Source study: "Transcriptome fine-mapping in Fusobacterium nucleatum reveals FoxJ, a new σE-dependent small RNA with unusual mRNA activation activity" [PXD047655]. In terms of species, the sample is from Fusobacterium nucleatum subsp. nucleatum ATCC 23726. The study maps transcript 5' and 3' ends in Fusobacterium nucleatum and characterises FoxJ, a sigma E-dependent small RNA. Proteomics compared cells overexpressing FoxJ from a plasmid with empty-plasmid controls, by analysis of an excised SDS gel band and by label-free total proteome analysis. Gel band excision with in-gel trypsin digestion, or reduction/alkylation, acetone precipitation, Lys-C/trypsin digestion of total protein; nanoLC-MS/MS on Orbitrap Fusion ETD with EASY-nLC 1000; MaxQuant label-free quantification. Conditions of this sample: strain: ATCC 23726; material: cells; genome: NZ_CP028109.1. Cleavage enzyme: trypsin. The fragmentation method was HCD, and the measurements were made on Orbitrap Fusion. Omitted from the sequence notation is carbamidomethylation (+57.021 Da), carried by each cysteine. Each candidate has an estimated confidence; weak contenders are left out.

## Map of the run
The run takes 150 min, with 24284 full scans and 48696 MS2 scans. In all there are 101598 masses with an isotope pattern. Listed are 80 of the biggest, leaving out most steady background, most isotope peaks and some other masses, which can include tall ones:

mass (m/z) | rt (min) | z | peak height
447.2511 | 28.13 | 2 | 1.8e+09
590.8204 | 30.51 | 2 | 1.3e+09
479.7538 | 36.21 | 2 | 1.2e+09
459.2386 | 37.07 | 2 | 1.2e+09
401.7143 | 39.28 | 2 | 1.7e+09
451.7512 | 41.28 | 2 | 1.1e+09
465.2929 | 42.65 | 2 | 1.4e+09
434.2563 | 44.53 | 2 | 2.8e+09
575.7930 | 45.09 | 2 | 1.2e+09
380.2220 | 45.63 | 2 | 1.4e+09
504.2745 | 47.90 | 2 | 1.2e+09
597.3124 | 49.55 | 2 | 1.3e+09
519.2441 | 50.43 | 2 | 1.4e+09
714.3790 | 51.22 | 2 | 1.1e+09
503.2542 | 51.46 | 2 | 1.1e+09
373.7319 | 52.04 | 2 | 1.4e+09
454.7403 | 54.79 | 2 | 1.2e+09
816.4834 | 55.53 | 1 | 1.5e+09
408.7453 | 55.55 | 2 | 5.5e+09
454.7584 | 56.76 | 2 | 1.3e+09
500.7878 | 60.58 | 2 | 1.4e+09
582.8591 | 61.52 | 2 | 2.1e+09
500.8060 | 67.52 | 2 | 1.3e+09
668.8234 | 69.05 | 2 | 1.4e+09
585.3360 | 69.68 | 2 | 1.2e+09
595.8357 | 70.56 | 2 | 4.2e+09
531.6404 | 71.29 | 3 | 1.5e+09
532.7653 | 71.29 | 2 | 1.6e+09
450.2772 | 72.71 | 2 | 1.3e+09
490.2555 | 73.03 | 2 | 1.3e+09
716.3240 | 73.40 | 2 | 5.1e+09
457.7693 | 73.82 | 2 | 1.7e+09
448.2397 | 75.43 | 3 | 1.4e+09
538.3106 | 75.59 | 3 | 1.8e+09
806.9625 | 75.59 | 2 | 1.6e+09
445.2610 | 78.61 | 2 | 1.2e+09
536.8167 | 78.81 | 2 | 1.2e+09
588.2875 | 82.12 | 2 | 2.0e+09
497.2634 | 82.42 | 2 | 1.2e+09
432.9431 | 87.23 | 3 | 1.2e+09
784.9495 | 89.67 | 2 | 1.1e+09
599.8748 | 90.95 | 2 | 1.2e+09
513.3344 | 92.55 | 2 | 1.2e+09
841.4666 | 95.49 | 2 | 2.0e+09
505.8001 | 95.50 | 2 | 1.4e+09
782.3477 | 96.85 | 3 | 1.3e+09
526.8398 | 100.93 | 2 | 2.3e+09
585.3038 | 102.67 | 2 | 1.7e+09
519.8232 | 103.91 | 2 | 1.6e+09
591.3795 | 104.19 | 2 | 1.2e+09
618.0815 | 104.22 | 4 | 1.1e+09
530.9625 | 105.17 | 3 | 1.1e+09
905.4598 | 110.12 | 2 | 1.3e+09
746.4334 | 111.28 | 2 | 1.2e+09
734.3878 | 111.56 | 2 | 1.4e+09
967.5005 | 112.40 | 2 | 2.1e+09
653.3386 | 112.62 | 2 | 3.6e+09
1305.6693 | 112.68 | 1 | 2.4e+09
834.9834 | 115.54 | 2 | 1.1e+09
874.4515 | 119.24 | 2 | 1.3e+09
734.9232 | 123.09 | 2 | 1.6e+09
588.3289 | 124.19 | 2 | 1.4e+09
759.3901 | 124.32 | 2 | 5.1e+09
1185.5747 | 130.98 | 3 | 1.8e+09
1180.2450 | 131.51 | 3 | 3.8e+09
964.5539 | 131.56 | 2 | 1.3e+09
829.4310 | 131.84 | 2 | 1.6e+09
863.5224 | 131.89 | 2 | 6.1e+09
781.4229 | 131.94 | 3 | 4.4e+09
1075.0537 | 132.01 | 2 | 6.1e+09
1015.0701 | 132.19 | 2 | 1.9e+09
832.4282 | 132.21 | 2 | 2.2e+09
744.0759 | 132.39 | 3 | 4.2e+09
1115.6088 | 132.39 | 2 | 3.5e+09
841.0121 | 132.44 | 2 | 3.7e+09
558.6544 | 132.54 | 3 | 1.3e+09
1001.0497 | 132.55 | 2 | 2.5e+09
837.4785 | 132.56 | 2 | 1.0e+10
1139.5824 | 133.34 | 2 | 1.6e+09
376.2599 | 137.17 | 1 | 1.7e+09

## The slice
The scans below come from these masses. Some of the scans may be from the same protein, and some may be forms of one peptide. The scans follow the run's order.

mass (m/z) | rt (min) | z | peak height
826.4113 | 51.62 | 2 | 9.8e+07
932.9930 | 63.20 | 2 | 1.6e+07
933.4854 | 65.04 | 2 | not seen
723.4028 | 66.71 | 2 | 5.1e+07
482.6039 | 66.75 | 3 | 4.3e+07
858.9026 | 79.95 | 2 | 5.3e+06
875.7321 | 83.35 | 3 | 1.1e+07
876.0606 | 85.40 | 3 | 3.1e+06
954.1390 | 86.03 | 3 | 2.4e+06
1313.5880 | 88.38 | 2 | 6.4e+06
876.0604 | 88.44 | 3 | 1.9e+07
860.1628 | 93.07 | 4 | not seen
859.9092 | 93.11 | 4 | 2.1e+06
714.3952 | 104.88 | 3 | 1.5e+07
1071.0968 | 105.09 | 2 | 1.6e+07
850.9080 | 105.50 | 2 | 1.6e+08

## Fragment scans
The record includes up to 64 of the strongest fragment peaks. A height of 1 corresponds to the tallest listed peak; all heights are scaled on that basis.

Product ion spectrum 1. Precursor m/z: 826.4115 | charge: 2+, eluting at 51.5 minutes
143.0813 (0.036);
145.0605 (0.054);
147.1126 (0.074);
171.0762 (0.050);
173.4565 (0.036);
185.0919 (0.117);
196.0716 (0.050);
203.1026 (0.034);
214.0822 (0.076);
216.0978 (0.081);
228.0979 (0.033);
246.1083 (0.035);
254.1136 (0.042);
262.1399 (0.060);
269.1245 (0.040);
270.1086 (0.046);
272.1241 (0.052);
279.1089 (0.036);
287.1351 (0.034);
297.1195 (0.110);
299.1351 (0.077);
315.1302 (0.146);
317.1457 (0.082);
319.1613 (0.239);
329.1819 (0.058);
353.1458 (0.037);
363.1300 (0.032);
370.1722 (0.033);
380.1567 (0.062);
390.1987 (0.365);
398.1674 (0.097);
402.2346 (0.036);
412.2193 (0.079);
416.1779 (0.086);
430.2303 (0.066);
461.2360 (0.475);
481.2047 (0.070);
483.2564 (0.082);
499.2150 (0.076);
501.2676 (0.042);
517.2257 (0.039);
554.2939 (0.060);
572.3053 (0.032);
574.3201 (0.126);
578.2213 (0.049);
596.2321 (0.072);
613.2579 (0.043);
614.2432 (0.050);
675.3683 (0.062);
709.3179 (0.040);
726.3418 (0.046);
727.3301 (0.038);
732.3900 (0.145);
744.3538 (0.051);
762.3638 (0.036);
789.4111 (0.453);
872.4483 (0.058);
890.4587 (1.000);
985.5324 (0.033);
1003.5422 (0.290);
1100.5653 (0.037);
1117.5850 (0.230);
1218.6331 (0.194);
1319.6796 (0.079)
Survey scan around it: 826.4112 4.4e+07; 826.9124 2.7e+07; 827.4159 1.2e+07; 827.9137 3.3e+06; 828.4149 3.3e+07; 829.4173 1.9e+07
Proposed peptides:
- GSSTTTNITGGTIAAGDK [99%]
Protein: Autotransporter beta-domain protein (HMPREF0397_1283, D5RDJ8)
Peak labels: 147.1126 (y1), 262.1399 (y2), 319.1613 (y3), 390.1987 (y4), 461.2360 (y5), 574.3201 (y6), 675.3683 (y7), 732.3900 (y8), 789.4111 (y9), 890.4587 (y10), 1003.5422 (y11), 1117.5850 (y12), 1218.6331 (y13), 1319.6796 (y14), 145.0605 (b2), 762.3638 (b8), 872.4483 (y10-H2O), 985.5324 (y11-H2O), 1100.5653 (y12-NH3), 214.0822 (b3-H2O), 315.1302 (b4-H2O), 416.1779 (b5-H2O), 517.2257 (b6-H2O), 744.3538 (b8-H2O), 143.0813 (int. AA), 185.0919 (int. TT-H2O), 203.1026 (int. TT), 216.0978 (int. TN), 299.1351 (int. TTN-H2O), 317.1457 (int. TTN), 329.1819 (int. TNI), 430.2303 (int. TTNI)

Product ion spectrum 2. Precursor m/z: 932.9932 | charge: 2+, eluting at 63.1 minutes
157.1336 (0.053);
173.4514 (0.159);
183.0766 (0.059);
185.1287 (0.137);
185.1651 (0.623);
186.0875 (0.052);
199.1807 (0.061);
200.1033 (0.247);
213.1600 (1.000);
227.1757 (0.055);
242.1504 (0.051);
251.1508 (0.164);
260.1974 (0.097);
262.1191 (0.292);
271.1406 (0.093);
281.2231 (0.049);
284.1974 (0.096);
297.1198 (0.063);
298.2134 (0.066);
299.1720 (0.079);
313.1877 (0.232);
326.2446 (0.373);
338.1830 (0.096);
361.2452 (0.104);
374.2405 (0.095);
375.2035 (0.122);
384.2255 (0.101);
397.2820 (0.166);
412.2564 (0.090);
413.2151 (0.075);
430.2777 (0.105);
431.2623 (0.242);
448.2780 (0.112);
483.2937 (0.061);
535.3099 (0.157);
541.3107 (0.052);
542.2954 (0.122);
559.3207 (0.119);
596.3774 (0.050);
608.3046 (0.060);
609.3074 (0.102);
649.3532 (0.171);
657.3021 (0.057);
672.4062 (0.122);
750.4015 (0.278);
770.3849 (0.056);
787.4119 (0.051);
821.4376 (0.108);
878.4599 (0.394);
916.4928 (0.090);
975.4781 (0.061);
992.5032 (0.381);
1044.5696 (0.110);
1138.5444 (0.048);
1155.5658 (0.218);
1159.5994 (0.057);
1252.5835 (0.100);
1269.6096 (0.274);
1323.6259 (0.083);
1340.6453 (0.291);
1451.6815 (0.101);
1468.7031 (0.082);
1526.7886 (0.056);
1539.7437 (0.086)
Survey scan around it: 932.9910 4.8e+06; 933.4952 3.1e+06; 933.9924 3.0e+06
Proposed peptides:
- VIIAQANYNGATNSSTIK [99%]
Protein: Autotransporter beta-domain protein (HMPREF0397_1283, D5RDJ8)
Peak labels: 260.1974 (y2), 361.2452 (y3), 448.2780 (y4), 535.3099 (y5), 649.3532 (y6), 750.4015 (y7), 821.4376 (y8), 878.4599 (y9), 992.5032 (y10), 1155.5658 (y11), 1269.6096 (y12), 1340.6453 (y13), 1468.7031 (y14), 1539.7437 (y15), 213.1600 (b2), 326.2446 (b3), 397.2820 (b4), 596.3774 (b6), 975.4781 (y10-NH3), 1138.5444 (y11-NH3), 1252.5835 (y12-NH3), 1323.6259 (y13-NH3), 1451.6815 (y14-NH3), 185.1651 (a2), 157.1336 (int. IA-CO), 185.1287 (int. IA), 186.0875 (int. AN), 199.1807 (int. II-CO), 200.1033 (int. AQ), 227.1757 (int. II), 271.1406 (int. AQA), 298.2134 (int. IIA), 313.1877 (int. IAQ), 384.2255 (int. IAQA)

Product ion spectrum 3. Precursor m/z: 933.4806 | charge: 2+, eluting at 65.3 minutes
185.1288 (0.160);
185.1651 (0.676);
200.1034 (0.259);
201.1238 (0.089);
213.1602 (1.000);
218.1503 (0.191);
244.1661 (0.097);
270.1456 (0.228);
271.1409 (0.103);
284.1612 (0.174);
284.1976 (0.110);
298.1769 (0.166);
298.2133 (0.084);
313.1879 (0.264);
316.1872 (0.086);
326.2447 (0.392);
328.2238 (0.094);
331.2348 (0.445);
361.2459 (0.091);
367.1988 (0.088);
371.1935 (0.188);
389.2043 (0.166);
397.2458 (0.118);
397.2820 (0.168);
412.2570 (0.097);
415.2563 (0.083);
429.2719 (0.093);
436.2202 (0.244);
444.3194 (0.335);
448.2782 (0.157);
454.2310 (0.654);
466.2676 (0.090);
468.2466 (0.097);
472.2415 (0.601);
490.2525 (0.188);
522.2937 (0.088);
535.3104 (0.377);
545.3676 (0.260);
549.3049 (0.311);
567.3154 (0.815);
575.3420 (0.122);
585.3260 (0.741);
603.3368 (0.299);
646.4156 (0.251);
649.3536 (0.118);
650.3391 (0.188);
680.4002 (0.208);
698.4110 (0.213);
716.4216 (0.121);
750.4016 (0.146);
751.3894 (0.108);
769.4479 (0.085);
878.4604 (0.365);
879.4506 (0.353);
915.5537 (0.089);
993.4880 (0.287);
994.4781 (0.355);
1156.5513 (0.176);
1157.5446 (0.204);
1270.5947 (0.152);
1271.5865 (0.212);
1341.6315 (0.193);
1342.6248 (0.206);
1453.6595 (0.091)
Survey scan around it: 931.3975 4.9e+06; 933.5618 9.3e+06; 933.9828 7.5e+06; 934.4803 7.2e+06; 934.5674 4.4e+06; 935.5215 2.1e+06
Relative to scan 2, this peptide measures about 0.97 Da heavier. Recurring here: that scan's b3, b4, y3, y4, y5, y6, y7 and y9. Shifted by that mass: scan 2's y10 to 993.4880, y11 to 1156.5513, y12 to 1270.5947, y13 to 1341.6315.
Proposed peptides:
- VIIAQANYN(deam)GATNSSTIK [95%]
Protein: Autotransporter beta-domain protein (HMPREF0397_1283, D5RDJ8)
Peak labels: 361.2459 (y3), 448.2782 (y4), 535.3104 (y5), 649.3536 (y6), 750.4016 (y7), 878.4604 (y9), 993.4880 (y10), 1156.5513 (y11), 1270.5947 (y12), 1341.6315 (y13), 213.1602 (b2), 326.2447 (b3), 397.2820 (b4), 185.1651 (a2), 271.1409 (int. AQA), 298.2133 (int. IIA), 313.1879 (int. IAQ), 389.2043 (int. SSTI), 1157.5446 (y11 13C), 1342.6248 (y13 13C)

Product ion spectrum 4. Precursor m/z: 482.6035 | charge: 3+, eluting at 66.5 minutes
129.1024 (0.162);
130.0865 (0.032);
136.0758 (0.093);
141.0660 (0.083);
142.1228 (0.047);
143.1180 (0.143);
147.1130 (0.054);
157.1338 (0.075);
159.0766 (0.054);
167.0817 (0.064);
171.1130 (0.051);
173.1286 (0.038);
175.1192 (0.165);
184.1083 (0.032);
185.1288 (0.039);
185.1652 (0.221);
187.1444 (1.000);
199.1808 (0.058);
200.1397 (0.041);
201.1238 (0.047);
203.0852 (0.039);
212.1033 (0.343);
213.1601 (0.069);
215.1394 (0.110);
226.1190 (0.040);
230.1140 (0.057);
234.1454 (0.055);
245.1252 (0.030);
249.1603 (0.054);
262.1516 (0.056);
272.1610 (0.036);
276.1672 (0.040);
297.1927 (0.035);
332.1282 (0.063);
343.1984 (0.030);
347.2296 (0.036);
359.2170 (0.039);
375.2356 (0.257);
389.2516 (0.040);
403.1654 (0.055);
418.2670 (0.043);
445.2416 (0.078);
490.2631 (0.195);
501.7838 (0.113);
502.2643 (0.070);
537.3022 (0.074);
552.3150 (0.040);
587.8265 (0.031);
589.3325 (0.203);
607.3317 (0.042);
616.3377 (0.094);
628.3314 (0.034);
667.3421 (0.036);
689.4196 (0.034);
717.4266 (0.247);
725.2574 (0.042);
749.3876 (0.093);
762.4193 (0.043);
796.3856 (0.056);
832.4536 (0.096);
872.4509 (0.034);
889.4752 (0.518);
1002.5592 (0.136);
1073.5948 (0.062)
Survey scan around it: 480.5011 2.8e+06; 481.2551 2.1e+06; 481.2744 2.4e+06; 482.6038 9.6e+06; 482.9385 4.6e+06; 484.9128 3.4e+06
Proposed peptides:
- TLGTALGDKVDISR [99%]
Protein: Autotransporter beta-domain protein (HMPREF0397_1283, D5RDJ8)
Peak labels: 175.1192 (y1), 262.1516 (y2), 375.2356 (y3), 490.2631 (y4), 589.3325 (y5), 717.4266 (y6), 359.2170 (y6(2+)), 832.4536 (y7), 889.4752 (y8), 445.2416 (y8(2+)), 1002.5592 (y9), 501.7838 (y9(2+)), 1073.5948 (y10), 537.3022 (y10(2+)), 587.8265 (y11(2+)), 616.3377 (y12(2+)), 215.1394 (b2), 272.1610 (b3), 245.1252 (y2-NH3), 872.4509 (y8-NH3), 607.3317 (y12-H2O(2+)), 187.1444 (a2), 141.0660 (int. GT-H2O), 143.1180 (int. LG-CO), 157.1338 (int. AL-CO), 159.0766 (int. GT), 171.1130 (int. LG), 173.1286 (int. IS-CO), 185.1288 (int. AL), 201.1238 (int. IS), 212.1033 (int. GTA-H2O), 230.1140 (int. GTA), 343.1984 (int. DKV)

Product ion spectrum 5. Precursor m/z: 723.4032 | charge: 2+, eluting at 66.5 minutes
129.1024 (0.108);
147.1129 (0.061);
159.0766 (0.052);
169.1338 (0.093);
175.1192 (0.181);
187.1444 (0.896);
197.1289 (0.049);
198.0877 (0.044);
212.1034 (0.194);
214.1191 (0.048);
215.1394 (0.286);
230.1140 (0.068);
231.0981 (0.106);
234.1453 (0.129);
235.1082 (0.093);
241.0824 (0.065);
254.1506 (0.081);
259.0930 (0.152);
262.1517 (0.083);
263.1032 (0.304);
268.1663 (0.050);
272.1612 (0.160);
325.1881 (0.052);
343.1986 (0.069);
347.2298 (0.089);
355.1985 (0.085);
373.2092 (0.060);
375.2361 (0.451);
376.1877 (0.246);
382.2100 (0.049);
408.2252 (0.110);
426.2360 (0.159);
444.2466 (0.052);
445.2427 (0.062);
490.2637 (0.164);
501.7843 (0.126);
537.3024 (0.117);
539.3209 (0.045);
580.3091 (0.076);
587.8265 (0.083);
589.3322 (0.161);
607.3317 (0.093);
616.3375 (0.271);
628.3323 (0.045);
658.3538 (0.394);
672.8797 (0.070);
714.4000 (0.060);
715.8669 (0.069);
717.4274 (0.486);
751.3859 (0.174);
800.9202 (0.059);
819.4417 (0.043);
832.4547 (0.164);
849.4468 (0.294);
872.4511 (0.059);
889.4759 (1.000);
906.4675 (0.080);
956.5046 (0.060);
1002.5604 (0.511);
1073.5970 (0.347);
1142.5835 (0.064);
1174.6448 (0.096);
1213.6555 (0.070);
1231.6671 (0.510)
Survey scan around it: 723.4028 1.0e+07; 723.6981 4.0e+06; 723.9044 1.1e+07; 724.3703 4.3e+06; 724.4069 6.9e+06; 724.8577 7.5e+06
Same neutral mass as scan 4, at another charge and at about the same time. The peaks in common include scan 4's y8, y8(2+), y9, y9(2+), y10, y10(2+), y11(2+) and y12(2+).
Proposed peptides:
- TLGTALGDKVDISR [99%]
Protein: Autotransporter beta-domain protein (HMPREF0397_1283, D5RDJ8)
Peak labels: 175.1192 (y1), 262.1517 (y2), 375.2361 (y3), 490.2637 (y4), 589.3322 (y5), 717.4274 (y6), 832.4547 (y7), 889.4759 (y8), 445.2427 (y8(2+)), 1002.5604 (y9), 501.7843 (y9(2+)), 1073.5970 (y10), 537.3024 (y10(2+)), 1174.6448 (y11), 587.8265 (y11(2+)), 1231.6671 (y12), 616.3375 (y12(2+)), 672.8797 (y13(2+)), 215.1394 (b2), 272.1612 (b3), 373.2092 (b4), 444.2466 (b5), 872.4511 (y8-NH3), 1213.6555 (y12-H2O), 607.3317 (y12-H2O(2+)), 197.1289 (b2-H2O), 254.1506 (b3-H2O), 355.1985 (b4-H2O), 426.2360 (b5-H2O), 539.3209 (b6-H2O), 187.1444 (a2), 714.4000 (parent-H2O(2+)), 159.0766 (int. GT), 212.1034 (int. GTA-H2O), 230.1140 (int. GTA), 343.1986 (int. DKV)

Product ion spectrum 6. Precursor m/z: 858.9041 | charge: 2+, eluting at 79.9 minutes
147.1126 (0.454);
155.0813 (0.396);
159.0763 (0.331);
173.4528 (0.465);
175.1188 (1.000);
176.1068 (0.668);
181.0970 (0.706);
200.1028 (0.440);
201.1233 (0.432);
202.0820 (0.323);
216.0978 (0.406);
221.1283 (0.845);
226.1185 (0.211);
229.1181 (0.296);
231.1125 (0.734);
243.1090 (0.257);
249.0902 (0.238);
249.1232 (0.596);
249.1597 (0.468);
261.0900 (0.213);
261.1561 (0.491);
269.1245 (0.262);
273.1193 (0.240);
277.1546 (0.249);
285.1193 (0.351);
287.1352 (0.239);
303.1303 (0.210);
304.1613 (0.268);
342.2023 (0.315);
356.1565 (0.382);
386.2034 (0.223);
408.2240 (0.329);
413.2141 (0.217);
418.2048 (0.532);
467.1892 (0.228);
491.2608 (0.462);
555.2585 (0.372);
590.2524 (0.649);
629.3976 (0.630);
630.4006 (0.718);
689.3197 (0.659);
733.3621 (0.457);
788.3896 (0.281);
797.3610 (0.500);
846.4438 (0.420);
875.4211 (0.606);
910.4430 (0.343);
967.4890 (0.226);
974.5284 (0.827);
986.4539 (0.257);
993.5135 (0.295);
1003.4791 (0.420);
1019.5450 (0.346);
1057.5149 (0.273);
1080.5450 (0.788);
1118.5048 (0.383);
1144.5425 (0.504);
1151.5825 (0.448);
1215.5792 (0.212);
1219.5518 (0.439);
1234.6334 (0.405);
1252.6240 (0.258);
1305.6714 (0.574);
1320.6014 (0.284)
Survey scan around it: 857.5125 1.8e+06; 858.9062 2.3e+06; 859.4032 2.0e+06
Proposed peptides:
- GAASNTASFLNQM(ox)FNK [99%]
Protein: Autotransporter beta-domain protein (HMPREF0397_1283, D5RDJ8)
Peak labels: 147.1126 (y1), 261.1561 (y2), 408.2240 (y3), 555.2585 (y4), 797.3610 (y6), 910.4430 (y7), 1057.5149 (y8), 1144.5425 (y9), 1215.5792 (y10), 200.1028 (b3), 287.1352 (b4), 491.2608 (y4-CH4SO), 733.3621 (y6-CH4SO), 846.4438 (y7-CH4SO), 993.5135 (y8-CH4SO), 1080.5450 (y9-CH4SO), 1151.5825 (y10-CH4SO), 1252.6240 (y11-CH4SO), 269.1245 (b4-H2O)
Probably co-isolated: FTFTTDQSVVGDNER, 2+, precursor 858.40. Ions: 175.1188 (y1), 249.1232 (b2), 304.1613 (y2), 418.2048 (y3), 590.2524 (y5), 689.3197 (y6), 788.3896 (y7), 875.4211 (y8), 1003.4791 (y9), 1118.5048 (y10), 1219.5518 (y11), 1320.6014 (y12)

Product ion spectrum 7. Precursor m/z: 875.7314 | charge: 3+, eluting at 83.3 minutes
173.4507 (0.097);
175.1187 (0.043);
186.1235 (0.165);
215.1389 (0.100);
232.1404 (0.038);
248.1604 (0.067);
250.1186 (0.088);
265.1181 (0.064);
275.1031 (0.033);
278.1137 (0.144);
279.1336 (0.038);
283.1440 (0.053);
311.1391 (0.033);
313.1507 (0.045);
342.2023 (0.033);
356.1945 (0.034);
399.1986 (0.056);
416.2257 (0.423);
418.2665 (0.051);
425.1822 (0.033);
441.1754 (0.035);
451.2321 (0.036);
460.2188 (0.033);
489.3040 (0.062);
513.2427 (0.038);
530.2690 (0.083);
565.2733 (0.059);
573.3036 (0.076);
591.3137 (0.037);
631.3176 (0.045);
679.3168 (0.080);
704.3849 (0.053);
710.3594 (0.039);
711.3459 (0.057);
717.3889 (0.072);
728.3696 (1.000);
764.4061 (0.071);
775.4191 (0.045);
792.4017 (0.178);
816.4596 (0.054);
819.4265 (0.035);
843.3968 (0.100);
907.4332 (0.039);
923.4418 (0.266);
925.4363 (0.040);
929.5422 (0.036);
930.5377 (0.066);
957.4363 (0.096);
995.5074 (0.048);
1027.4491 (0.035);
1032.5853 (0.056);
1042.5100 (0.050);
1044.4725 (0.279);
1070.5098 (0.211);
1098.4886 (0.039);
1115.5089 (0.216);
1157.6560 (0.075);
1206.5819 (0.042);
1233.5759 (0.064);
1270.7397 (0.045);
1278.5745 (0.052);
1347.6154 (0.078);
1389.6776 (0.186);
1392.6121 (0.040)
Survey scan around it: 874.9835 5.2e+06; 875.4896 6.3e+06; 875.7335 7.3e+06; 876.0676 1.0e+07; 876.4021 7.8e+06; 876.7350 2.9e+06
Proposed peptides:
- LEAHNGGLMFYNYASNDPTNPSGR [99%]
Protein: Autotransporter beta-domain protein (HMPREF0397_1283, D5RDJ8)
Peak labels: 175.1187 (y1), 232.1404 (y2), 416.2257 (y4), 530.2690 (y5), 631.3176 (y6), 728.3696 (y7), 843.3968 (y8), 957.4363 (y9), 1044.4725 (y10), 1115.5089 (y11), 1278.5745 (y12), 1392.6121 (y13), 451.2321 (b4), 565.2733 (b5), 283.1440 (b5(2+)), 679.3168 (b7), 792.4017 (b8), 923.4418 (b9), 1070.5098 (b10), 1233.5759 (b11), 1347.6154 (b12), 399.1986 (y4-NH3), 513.2427 (y5-NH3), 710.3594 (y7-H2O), 711.3459 (y7-NH3), 1027.4491 (y10-NH3), 1098.4886 (y11-NH3), 215.1389 (a2), 764.4061 (a8), 1042.5100 (a10), 250.1186 (int. YN-CO), 278.1137 (int. YN), 311.1391 (int. FY), 313.1507 (int. PTN), 425.1822 (int. FYN), 441.1754 (int. YNY)
Probably co-isolated: EYGKIDILVNNAGITK, 2+, precursor 874.48. Ions: 248.1604 (y2), 418.2665 (y4), 489.3040 (y5), 591.3137 (b5), 717.3889 (y7), 816.4596 (y8), 819.4265 (b7), 929.5422 (y9), 1157.6560 (y11), 1270.7397 (y12)

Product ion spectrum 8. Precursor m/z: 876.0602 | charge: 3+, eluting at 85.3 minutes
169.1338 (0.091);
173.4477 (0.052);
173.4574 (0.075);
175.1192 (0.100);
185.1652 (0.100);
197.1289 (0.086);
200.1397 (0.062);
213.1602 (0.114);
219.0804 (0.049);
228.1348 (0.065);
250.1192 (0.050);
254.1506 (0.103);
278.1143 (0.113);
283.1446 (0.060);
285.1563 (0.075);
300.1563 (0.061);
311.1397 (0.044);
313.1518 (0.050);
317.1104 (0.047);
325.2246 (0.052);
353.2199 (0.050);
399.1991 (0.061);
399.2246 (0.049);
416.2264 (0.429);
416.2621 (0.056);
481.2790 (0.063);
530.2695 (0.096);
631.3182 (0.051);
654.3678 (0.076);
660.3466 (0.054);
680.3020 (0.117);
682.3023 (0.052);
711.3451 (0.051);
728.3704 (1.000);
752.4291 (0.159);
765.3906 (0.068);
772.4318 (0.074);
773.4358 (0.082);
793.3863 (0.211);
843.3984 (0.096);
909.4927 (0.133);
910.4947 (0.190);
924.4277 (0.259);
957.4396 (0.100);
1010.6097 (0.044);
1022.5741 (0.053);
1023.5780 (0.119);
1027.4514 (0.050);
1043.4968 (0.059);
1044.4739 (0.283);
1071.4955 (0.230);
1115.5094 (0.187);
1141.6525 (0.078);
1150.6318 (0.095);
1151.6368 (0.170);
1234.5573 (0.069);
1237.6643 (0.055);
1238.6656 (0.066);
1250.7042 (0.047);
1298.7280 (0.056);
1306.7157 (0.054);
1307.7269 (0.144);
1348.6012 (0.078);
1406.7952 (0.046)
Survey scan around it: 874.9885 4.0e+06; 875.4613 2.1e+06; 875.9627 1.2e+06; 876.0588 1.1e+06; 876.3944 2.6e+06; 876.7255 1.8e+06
Relative to scan 7, the neutral mass is about 0.99 Da heavier. Recurring here: scan 7's y4, y5, y6, y7, y8, y9, y10 and y11. Shifted by that mass: scan 7's b7 to 680.3020, b8 to 793.3863, b9 to 924.4277, b10 to 1071.4955, b11 to 1234.5573.
Proposed peptides:
- LEAHN(deam)GGLMFYNYASNDPTNPSGR [90%]
Protein: Autotransporter beta-domain protein (HMPREF0397_1283, D5RDJ8)
Peak labels: 175.1192 (y1), 416.2264 (y4), 530.2695 (y5), 631.3182 (y6), 728.3704 (y7), 843.3984 (y8), 957.4396 (y9), 1044.4739 (y10), 1115.5094 (y11), 680.3020 (b7), 793.3863 (b8), 924.4277 (b9), 1071.4955 (b10), 1234.5573 (b11), 1348.6012 (b12), 399.1991 (y4-NH3), 711.3451 (y7-NH3), 1027.4514 (y10-NH3), 765.3906 (a8), 1043.4968 (a10), 228.1348 (int. GGL), 250.1192 (int. YN-CO), 278.1143 (int. YN), 283.1446 (int. FY-CO), 311.1397 (int. FY), 313.1518 (int. PTN), 317.1104 (int. SND)

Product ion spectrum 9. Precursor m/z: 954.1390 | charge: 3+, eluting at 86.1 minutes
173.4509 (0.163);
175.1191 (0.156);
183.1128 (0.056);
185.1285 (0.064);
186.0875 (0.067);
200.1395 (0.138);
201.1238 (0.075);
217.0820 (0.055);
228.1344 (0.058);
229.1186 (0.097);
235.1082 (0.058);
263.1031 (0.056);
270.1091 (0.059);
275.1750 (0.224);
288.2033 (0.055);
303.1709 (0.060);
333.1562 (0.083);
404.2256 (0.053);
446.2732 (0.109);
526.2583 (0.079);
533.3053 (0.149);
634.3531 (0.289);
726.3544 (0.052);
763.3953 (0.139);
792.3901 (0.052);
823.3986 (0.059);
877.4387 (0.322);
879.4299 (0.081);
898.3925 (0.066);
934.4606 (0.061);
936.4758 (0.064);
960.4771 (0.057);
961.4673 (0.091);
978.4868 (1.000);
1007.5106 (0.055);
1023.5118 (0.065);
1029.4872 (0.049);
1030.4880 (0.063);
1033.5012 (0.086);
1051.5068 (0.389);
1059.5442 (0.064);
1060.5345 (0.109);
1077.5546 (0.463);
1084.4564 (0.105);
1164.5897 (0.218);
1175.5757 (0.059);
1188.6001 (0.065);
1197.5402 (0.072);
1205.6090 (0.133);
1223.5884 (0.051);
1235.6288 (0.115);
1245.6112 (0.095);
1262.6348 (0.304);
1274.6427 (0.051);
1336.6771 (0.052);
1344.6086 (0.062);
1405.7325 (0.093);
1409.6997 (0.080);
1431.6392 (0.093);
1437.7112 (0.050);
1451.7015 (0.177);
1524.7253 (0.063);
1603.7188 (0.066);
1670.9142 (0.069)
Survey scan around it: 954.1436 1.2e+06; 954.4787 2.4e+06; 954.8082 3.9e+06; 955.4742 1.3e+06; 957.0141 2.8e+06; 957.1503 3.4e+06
Proposed peptides:
- IDYSGNK(me)STALATDFGQVTNETSGTIR [80%]
Protein: Autotransporter beta-domain protein (HMPREF0397_1283, D5RDJ8), if the peptide is right
Peak labels: 175.1191 (y1), 288.2033 (y2), 446.2732 (y4), 533.3053 (y5), 634.3531 (y6), 763.3953 (y7), 877.4387 (y8), 978.4868 (y9), 1077.5546 (y10), 1205.6090 (y11), 1262.6348 (y12), 1409.6997 (y13), 1524.7253 (y14), 229.1186 (b2), 792.3901 (b7), 879.4299 (b8), 1051.5068 (b10), 526.2583 (b10(2+)), 1164.5897 (b11), 1235.6288 (b12), 1336.6771 (b13), 1451.7015 (b14), 726.3544 (b14(2+)), 960.4771 (y9-H2O), 961.4673 (y9-NH3), 1059.5442 (y10-H2O), 1060.5345 (y10-NH3), 1245.6112 (y12-NH3), 1033.5012 (b10-H2O), 201.1238 (a2), 1023.5118 (a10), 185.1285 (int. AL), 186.0875 (int. GQ), 200.1395 (int. QV-CO), 217.0820 (int. TD), 228.1344 (int. QV), 235.1082 (int. DF-CO), 263.1031 (int. DF), 333.1562 (int. FGQ)

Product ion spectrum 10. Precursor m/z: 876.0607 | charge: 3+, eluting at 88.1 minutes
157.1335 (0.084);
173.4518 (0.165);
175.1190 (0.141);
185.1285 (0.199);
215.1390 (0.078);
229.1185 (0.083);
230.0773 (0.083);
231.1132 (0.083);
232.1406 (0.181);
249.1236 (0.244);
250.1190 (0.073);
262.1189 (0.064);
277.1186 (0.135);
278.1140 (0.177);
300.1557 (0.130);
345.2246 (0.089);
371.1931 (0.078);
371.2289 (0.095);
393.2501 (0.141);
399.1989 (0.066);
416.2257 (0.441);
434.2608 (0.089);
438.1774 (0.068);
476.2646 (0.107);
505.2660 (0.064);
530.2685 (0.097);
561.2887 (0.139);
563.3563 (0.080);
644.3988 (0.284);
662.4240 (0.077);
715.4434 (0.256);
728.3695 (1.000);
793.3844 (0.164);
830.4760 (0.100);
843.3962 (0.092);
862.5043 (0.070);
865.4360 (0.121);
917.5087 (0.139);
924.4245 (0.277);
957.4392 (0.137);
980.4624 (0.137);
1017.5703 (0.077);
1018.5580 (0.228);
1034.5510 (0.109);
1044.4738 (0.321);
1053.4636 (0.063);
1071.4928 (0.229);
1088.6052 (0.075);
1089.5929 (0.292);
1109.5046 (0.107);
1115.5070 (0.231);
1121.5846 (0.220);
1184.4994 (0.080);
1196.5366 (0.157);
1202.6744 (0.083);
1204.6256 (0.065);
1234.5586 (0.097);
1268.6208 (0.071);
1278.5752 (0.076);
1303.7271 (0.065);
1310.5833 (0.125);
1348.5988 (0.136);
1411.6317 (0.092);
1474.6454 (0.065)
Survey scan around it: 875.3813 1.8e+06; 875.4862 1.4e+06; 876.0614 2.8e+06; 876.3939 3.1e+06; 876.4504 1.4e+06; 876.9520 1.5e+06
Same precursor as scan 8, but 3 min later. The peaks in common include scan 8's y1, y4, y5, y7, y8, y9, y10 and y11.
Proposed peptides:
- LEAHN(deam)GGLMFYNYASNDPTNPSGR [85%]
Protein: Autotransporter beta-domain protein (HMPREF0397_1283, D5RDJ8)
Peak labels: 175.1190 (y1), 232.1406 (y2), 416.2257 (y4), 530.2685 (y5), 728.3695 (y7), 843.3962 (y8), 957.4392 (y9), 1044.4738 (y10), 1115.5070 (y11), 1278.5752 (y12), 793.3844 (b8), 924.4245 (b9), 1071.4928 (b10), 1234.5586 (b11), 1348.5988 (b12), 399.1989 (y4-NH3), 215.1390 (a2), 230.0773 (int. ND), 250.1190 (int. YN-CO), 278.1140 (int. YN)

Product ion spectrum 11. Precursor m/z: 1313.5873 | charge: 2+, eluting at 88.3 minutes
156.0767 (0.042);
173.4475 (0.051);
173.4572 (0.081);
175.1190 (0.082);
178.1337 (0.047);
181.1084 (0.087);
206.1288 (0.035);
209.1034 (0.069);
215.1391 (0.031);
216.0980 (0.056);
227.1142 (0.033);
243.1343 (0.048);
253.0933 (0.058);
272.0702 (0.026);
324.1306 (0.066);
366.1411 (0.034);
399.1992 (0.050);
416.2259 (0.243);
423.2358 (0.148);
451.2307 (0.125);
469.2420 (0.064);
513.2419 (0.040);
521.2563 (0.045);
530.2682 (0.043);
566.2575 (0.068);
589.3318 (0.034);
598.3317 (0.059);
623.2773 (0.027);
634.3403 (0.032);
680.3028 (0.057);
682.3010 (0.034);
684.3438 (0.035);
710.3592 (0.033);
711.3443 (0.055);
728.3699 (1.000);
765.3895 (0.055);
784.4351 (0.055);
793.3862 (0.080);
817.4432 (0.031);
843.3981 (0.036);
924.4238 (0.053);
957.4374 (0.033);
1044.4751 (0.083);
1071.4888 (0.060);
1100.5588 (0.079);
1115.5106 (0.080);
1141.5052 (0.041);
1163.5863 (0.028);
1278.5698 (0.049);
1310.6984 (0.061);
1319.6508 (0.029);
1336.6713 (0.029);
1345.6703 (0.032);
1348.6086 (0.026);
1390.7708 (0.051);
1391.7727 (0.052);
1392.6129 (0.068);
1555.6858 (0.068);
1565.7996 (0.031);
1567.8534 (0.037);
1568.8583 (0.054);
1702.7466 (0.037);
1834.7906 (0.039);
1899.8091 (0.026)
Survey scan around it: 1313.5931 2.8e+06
The same neutral mass as scan 10, in a different charge state and at about the same time. The peaks in common include scan 10's y4, y5, y7, y8, y9, y10, y11 and y12.
Proposed peptides:
- LEAHN(deam)GGLMFYNYASNDPTNPSGR [99%]
Protein: Autotransporter beta-domain protein (HMPREF0397_1283, D5RDJ8)
Peak labels: 175.1190 (y1), 416.2259 (y4), 530.2682 (y5), 728.3699 (y7), 843.3981 (y8), 957.4374 (y9), 1044.4751 (y10), 1115.5106 (y11), 1278.5698 (y12), 1392.6129 (y13), 1555.6858 (y14), 1702.7466 (y15), 243.1343 (b2), 451.2307 (b4), 566.2575 (b5), 623.2773 (b6), 680.3028 (b7), 793.3862 (b8), 924.4238 (b9), 1071.4888 (b10), 1348.6086 (b12), 399.1992 (y4-NH3), 513.2419 (y5-NH3), 710.3592 (y7-H2O), 711.3443 (y7-NH3), 215.1391 (a2), 423.2358 (a4), 765.3895 (a8), 181.1084 (int. AH-CO), 209.1034 (int. AH), 216.0980 (int. TN), 253.0933 (int. HN(deam)), 324.1306 (int. AHN(deam))

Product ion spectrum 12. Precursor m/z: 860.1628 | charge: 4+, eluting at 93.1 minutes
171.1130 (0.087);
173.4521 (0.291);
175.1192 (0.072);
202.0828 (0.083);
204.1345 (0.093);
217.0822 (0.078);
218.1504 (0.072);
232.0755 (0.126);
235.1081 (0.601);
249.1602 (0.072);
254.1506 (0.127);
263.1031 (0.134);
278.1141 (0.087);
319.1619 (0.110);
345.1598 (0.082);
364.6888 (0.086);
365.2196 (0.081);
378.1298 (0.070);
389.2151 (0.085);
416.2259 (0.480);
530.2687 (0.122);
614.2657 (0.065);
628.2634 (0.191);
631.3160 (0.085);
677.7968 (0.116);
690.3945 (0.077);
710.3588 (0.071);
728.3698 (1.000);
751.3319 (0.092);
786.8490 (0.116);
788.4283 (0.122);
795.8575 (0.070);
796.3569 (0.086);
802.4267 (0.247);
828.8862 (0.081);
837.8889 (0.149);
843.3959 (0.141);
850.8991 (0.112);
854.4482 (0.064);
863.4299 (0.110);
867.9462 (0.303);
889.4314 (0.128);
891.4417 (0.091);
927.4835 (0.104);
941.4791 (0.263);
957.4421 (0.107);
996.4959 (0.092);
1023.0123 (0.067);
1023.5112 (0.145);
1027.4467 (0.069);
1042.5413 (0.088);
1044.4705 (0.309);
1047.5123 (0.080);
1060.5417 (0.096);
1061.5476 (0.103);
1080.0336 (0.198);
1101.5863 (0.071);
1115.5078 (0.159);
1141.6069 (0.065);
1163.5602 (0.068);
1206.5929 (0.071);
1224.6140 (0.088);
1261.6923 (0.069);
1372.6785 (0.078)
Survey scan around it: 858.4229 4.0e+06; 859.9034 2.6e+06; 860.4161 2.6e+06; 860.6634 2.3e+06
Proposed peptides:
- IGISNPTKLEAHN(deam)GGLMFYNYASNDPTNPSGR via the M+1 peak [85%]
Protein: Autotransporter beta-domain protein (HMPREF0397_1283, D5RDJ8)
Peak labels: 175.1192 (y1), 416.2259 (y4), 530.2687 (y5), 631.3160 (y6), 728.3698 (y7), 364.6888 (y7(2+)), 843.3959 (y8), 957.4421 (y9), 1044.4705 (y10), 1115.5078 (y11), 171.1130 (b2), 1261.6923 (b12), 802.4267 (b16(2+)), 867.9462 (b17(2+)), 941.4791 (b18(2+)), 1023.0123 (b19(2+)), 1080.0336 (b20(2+)), 710.3588 (y7-H2O), 1027.4467 (y10-NH3), 202.0828 (int. SN), 235.1081 (int. YA), 278.1141 (int. YN), 1023.5112 (b19(2+) 13C)

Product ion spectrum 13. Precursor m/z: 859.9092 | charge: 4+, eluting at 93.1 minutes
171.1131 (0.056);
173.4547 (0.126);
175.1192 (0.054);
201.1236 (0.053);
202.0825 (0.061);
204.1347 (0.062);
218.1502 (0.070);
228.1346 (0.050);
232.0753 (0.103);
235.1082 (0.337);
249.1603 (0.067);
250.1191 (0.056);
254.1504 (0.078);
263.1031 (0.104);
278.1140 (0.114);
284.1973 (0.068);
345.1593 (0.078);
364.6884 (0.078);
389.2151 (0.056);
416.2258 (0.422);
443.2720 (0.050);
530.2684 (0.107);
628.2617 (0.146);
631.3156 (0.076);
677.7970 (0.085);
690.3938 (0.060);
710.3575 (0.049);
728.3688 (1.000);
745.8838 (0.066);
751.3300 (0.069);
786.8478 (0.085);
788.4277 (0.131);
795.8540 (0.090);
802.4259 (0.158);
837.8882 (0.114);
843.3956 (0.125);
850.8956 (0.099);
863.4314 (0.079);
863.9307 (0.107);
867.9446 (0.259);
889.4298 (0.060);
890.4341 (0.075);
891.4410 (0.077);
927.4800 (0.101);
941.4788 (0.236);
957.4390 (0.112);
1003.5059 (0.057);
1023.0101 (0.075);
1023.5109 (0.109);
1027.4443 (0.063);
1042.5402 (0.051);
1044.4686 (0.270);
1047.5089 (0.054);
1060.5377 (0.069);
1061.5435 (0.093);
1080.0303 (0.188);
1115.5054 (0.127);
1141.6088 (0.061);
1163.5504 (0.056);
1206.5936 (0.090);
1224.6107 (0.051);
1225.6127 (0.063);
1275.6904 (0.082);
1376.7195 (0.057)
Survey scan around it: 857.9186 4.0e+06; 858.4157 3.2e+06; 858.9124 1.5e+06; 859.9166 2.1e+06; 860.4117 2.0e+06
Against scan 10, the neutral mass is about 810.45 Da heavier. Recurring here: scan 10's y1, y4, y5, y7, y8, y9, y10 and y11.
Proposed peptides:
- IGISNPTKLEAHN(deam)GGLMFYNYASNDPTNPSGR [75%]
- IGISN(deam)PTKLEAHNGGLMFYNYASNDPTNPSGR [10%]
Positional isomers that this scan does not fully resolve.
Protein: Autotransporter beta-domain protein (HMPREF0397_1283, D5RDJ8)
Peak labels, taking the likeliest candidate: 175.1192 (y1), 416.2258 (y4), 530.2684 (y5), 631.3156 (y6), 728.3688 (y7), 364.6884 (y7(2+)), 843.3956 (y8), 957.4390 (y9), 1044.4686 (y10), 1115.5054 (y11), 171.1131 (b2), 284.1973 (b3), 1376.7195 (b13), 745.8838 (b15(2+)), 802.4259 (b16(2+)), 867.9446 (b17(2+)), 941.4788 (b18(2+)), 1023.0101 (b19(2+)), 1080.0303 (b20(2+)), 710.3575 (y7-H2O), 1027.4443 (y10-NH3), 201.1236 (int. IS), 202.0825 (int. SN), 228.1346 (int. GGL), 235.1082 (int. YA), 250.1191 (int. YN-CO), 278.1140 (int. YN), 1023.5109 (b19(2+) 13C)

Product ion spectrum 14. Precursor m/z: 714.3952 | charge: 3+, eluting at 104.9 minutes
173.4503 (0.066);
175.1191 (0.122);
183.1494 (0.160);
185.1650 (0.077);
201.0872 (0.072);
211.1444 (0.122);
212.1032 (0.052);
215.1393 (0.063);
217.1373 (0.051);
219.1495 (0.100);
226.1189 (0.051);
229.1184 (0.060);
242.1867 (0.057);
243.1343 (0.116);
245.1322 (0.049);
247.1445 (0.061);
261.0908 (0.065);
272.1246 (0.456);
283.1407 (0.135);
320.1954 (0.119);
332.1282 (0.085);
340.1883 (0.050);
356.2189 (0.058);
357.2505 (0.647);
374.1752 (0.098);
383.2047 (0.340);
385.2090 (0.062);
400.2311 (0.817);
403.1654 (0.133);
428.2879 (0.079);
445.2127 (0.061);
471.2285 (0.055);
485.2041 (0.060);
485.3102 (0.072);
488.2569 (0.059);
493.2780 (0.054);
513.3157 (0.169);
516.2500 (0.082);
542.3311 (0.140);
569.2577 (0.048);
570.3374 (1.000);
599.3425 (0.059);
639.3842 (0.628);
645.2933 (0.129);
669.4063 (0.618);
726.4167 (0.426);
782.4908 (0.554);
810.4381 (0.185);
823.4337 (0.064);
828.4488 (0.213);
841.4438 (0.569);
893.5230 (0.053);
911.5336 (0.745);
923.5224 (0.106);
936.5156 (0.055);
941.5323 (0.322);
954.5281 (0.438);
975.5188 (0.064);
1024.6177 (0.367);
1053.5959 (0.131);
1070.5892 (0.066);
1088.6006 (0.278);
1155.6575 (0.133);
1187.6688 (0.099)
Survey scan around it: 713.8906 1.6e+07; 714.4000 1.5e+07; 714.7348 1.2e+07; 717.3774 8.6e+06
Proposed peptides:
- LKLEDGATLFVLDSPGGAPIK [90%]
Protein: Autotransporter beta-domain protein (HMPREF0397_1283, D5RDJ8)
Peak labels: 357.2505 (y3), 428.2879 (y4), 485.3102 (y5), 542.3311 (y6), 639.3842 (y7), 320.1954 (y7(2+)), 726.4167 (y8), 841.4438 (y9), 954.5281 (y10), 1053.5959 (y11), 242.1867 (b2), 599.3425 (b5), 828.4488 (b8), 941.5323 (b9), 1088.6006 (b10), 1187.6688 (b11), 823.4337 (y9-H2O), 936.5156 (y10-H2O), 810.4381 (b8-H2O), 923.5224 (b9-H2O), 1070.5892 (b10-H2O), 212.1032 (int. PGG), 226.1189 (int. GAP), 283.1407 (int. PGGA), 493.2780 (int. PGGAPI)

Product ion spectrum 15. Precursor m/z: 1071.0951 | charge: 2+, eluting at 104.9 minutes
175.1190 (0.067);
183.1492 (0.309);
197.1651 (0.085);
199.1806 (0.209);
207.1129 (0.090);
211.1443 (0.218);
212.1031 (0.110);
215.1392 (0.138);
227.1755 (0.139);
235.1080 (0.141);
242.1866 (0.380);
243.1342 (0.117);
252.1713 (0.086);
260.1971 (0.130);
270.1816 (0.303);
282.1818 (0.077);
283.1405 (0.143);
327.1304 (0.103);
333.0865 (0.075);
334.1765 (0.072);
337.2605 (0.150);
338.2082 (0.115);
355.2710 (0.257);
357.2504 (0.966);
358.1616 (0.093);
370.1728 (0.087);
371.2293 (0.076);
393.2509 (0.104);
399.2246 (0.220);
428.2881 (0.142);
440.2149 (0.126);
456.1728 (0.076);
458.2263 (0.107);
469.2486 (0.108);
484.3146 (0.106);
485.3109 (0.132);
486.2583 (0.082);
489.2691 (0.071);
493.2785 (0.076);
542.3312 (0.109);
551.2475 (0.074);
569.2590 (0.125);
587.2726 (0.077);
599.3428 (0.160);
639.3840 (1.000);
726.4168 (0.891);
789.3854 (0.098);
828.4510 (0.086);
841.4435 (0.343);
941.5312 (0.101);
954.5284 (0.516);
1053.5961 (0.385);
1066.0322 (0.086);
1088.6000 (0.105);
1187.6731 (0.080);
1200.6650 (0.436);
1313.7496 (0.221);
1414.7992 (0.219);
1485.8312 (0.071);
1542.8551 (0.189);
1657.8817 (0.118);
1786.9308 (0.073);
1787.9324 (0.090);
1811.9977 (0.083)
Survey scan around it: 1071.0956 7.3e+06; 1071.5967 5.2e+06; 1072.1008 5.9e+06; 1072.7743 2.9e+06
Same neutral mass as scan 14, in a different charge state and at about the same time. Recurring here: that scan's y4, y5, y6, y7, y8, y9, y10 and y11.
Proposed peptides:
- LKLEDGATLFVLDSPGGAPIK [99%]
Protein: Autotransporter beta-domain protein (HMPREF0397_1283, D5RDJ8)
Peak labels: 260.1971 (y2), 357.2504 (y3), 428.2881 (y4), 485.3109 (y5), 542.3312 (y6), 639.3840 (y7), 726.4168 (y8), 841.4435 (y9), 954.5284 (y10), 1053.5961 (y11), 1200.6650 (y12), 1313.7496 (y13), 1414.7992 (y14), 1485.8312 (y15), 1542.8551 (y16), 1657.8817 (y17), 1786.9308 (y18), 242.1866 (b2), 355.2710 (b3), 484.3146 (b4), 599.3428 (b5), 828.4510 (b8), 941.5312 (b9), 1088.6000 (b10), 1187.6731 (b11), 337.2605 (b3-H2O), 183.1492 (int. PI-CO), 211.1443 (int. PI), 212.1031 (int. PGG), 215.1392 (int. TL), 243.1342 (int. LE), 282.1818 (int. API), 283.1405 (int. PGGA), 358.1616 (int. LED), 371.2293 (int. KLE), 486.2583 (int. KLED), 493.2785 (int. PGGAPI), 1787.9324 (y18 13C)

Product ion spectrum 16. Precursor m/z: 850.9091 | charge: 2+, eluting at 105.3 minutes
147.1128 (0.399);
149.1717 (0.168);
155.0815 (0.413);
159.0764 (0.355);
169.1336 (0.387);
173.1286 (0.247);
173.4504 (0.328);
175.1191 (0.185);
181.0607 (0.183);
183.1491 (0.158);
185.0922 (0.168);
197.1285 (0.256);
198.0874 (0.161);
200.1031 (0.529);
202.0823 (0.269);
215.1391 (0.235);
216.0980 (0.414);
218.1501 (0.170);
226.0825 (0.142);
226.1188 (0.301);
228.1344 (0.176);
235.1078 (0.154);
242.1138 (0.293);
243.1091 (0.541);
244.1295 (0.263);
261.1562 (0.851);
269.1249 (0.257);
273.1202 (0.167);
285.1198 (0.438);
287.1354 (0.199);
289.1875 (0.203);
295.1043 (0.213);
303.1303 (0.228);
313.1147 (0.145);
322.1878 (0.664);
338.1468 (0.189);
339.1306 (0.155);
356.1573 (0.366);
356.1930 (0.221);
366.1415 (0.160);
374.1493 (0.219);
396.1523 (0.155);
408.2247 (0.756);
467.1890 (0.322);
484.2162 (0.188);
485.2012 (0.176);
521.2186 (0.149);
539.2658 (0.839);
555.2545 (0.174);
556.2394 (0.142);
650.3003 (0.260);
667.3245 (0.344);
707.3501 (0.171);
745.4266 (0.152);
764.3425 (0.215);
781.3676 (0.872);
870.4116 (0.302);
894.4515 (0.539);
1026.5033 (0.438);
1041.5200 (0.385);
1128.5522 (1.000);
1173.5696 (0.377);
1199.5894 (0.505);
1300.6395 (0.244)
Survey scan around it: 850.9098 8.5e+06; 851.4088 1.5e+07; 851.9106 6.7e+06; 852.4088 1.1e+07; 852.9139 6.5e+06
Relative to scan 6, this peptide measures about 15.99 Da lighter. Shared peaks include that scan's b3, b4, y1, y2 and y3. Moved by the same mass: that scan's y4 to 539.2658, y6 to 781.3676, y7 to 894.4515, y8 to 1041.5200, y9 to 1128.5522.
Proposed peptides:
- GAASNTASFLNQMFNK [99%]
Protein: Autotransporter beta-domain protein (HMPREF0397_1283, D5RDJ8)
Peak labels: 147.1128 (y1), 261.1562 (y2), 408.2247 (y3), 539.2658 (y4), 667.3245 (y5), 781.3676 (y6), 894.4515 (y7), 1041.5200 (y8), 1128.5522 (y9), 1199.5894 (y10), 1300.6395 (y11), 200.1031 (b3), 287.1354 (b4), 244.1295 (y2-NH3), 650.3003 (y5-NH3), 764.3425 (y6-NH3), 269.1249 (b4-H2O), 484.2162 (b6-H2O), 485.2012 (b6-NH3), 555.2545 (b7-H2O), 556.2394 (b7-NH3), 159.0764 (int. AS), 198.0874 (int. NT-H2O), 202.0823 (int. SN), 216.0980 (int. NT), 228.1344 (int. LN), 235.1078 (int. SF), 243.1091 (int. NQ), 273.1202 (int. ASN), 285.1198 (int. SNT-H2O), 303.1303 (int. SNT), 356.1930 (int. LNQ), 374.1493 (int. NQM), 521.2186 (int. NQMF)
Probably co-isolated: EISPVFGVYGNVDFR, 2+, precursor 849.93. Ions: 175.1191 (y1), 322.1878 (y2), 707.3501 (y6), 870.4116 (y7), 1026.5033 (y9), 1173.5696 (y10)

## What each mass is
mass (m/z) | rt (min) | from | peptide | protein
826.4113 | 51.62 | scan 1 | GSSTTTNITGGTIAAGDK | Autotransporter beta-domain protein (D5RDJ8)
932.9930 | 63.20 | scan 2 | VIIAQANYNGATNSSTIK | Autotransporter beta-domain protein (D5RDJ8)
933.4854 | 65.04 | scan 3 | VIIAQANYN(deam)GATNSSTIK | Autotransporter beta-domain protein (D5RDJ8)
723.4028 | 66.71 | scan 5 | TLGTALGDKVDISR | Autotransporter beta-domain protein (D5RDJ8)
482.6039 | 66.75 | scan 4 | TLGTALGDKVDISR | Autotransporter beta-domain protein (D5RDJ8)
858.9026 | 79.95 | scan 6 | GAASNTASFLNQM(ox)FNK | Autotransporter beta-domain protein (D5RDJ8)
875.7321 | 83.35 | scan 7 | LEAHNGGLMFYNYASNDPTNPSGR | Autotransporter beta-domain protein (D5RDJ8)
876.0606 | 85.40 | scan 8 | LEAHN(deam)GGLMFYNYASNDPTNPSGR | Autotransporter beta-domain protein (D5RDJ8)
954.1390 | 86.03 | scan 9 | IDYSGNK(me)STALATDFGQVTNETSGTIR (uncertain) | Autotransporter beta-domain protein (D5RDJ8), if the peptide is right
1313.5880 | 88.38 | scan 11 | LEAHN(deam)GGLMFYNYASNDPTNPSGR | Autotransporter beta-domain protein (D5RDJ8)
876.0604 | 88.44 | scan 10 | LEAHN(deam)GGLMFYNYASNDPTNPSGR | Autotransporter beta-domain protein (D5RDJ8)
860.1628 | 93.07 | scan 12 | IGISNPTKLEAHN(deam)GGLMFYNYASNDPTNPSGR via the M+1 peak | Autotransporter beta-domain protein (D5RDJ8)
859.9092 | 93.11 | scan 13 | IGISNPTKLEAHN(deam)GGLMFYNYASNDPTNPSGR (site uncertain) | Autotransporter beta-domain protein (D5RDJ8)
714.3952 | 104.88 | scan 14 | LKLEDGATLFVLDSPGGAPIK | Autotransporter beta-domain protein (D5RDJ8)
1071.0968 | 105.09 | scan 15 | LKLEDGATLFVLDSPGGAPIK | Autotransporter beta-domain protein (D5RDJ8)
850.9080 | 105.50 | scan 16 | GAASNTASFLNQMFNK | Autotransporter beta-domain protein (D5RDJ8)

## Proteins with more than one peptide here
- Scans 1, 2, 3, 4, 5, 6, 7, 8, 10, 11, 12, 13, 14, 15 and 16: 7 peptides of Autotransporter beta-domain protein (HMPREF0397_1283, D5RDJ8). These scans cover residues 828-845, 856-887, 909-924, 935-955, 961-974 and 1031-1048 of its 2368 residues. Scan 9 may belong here too.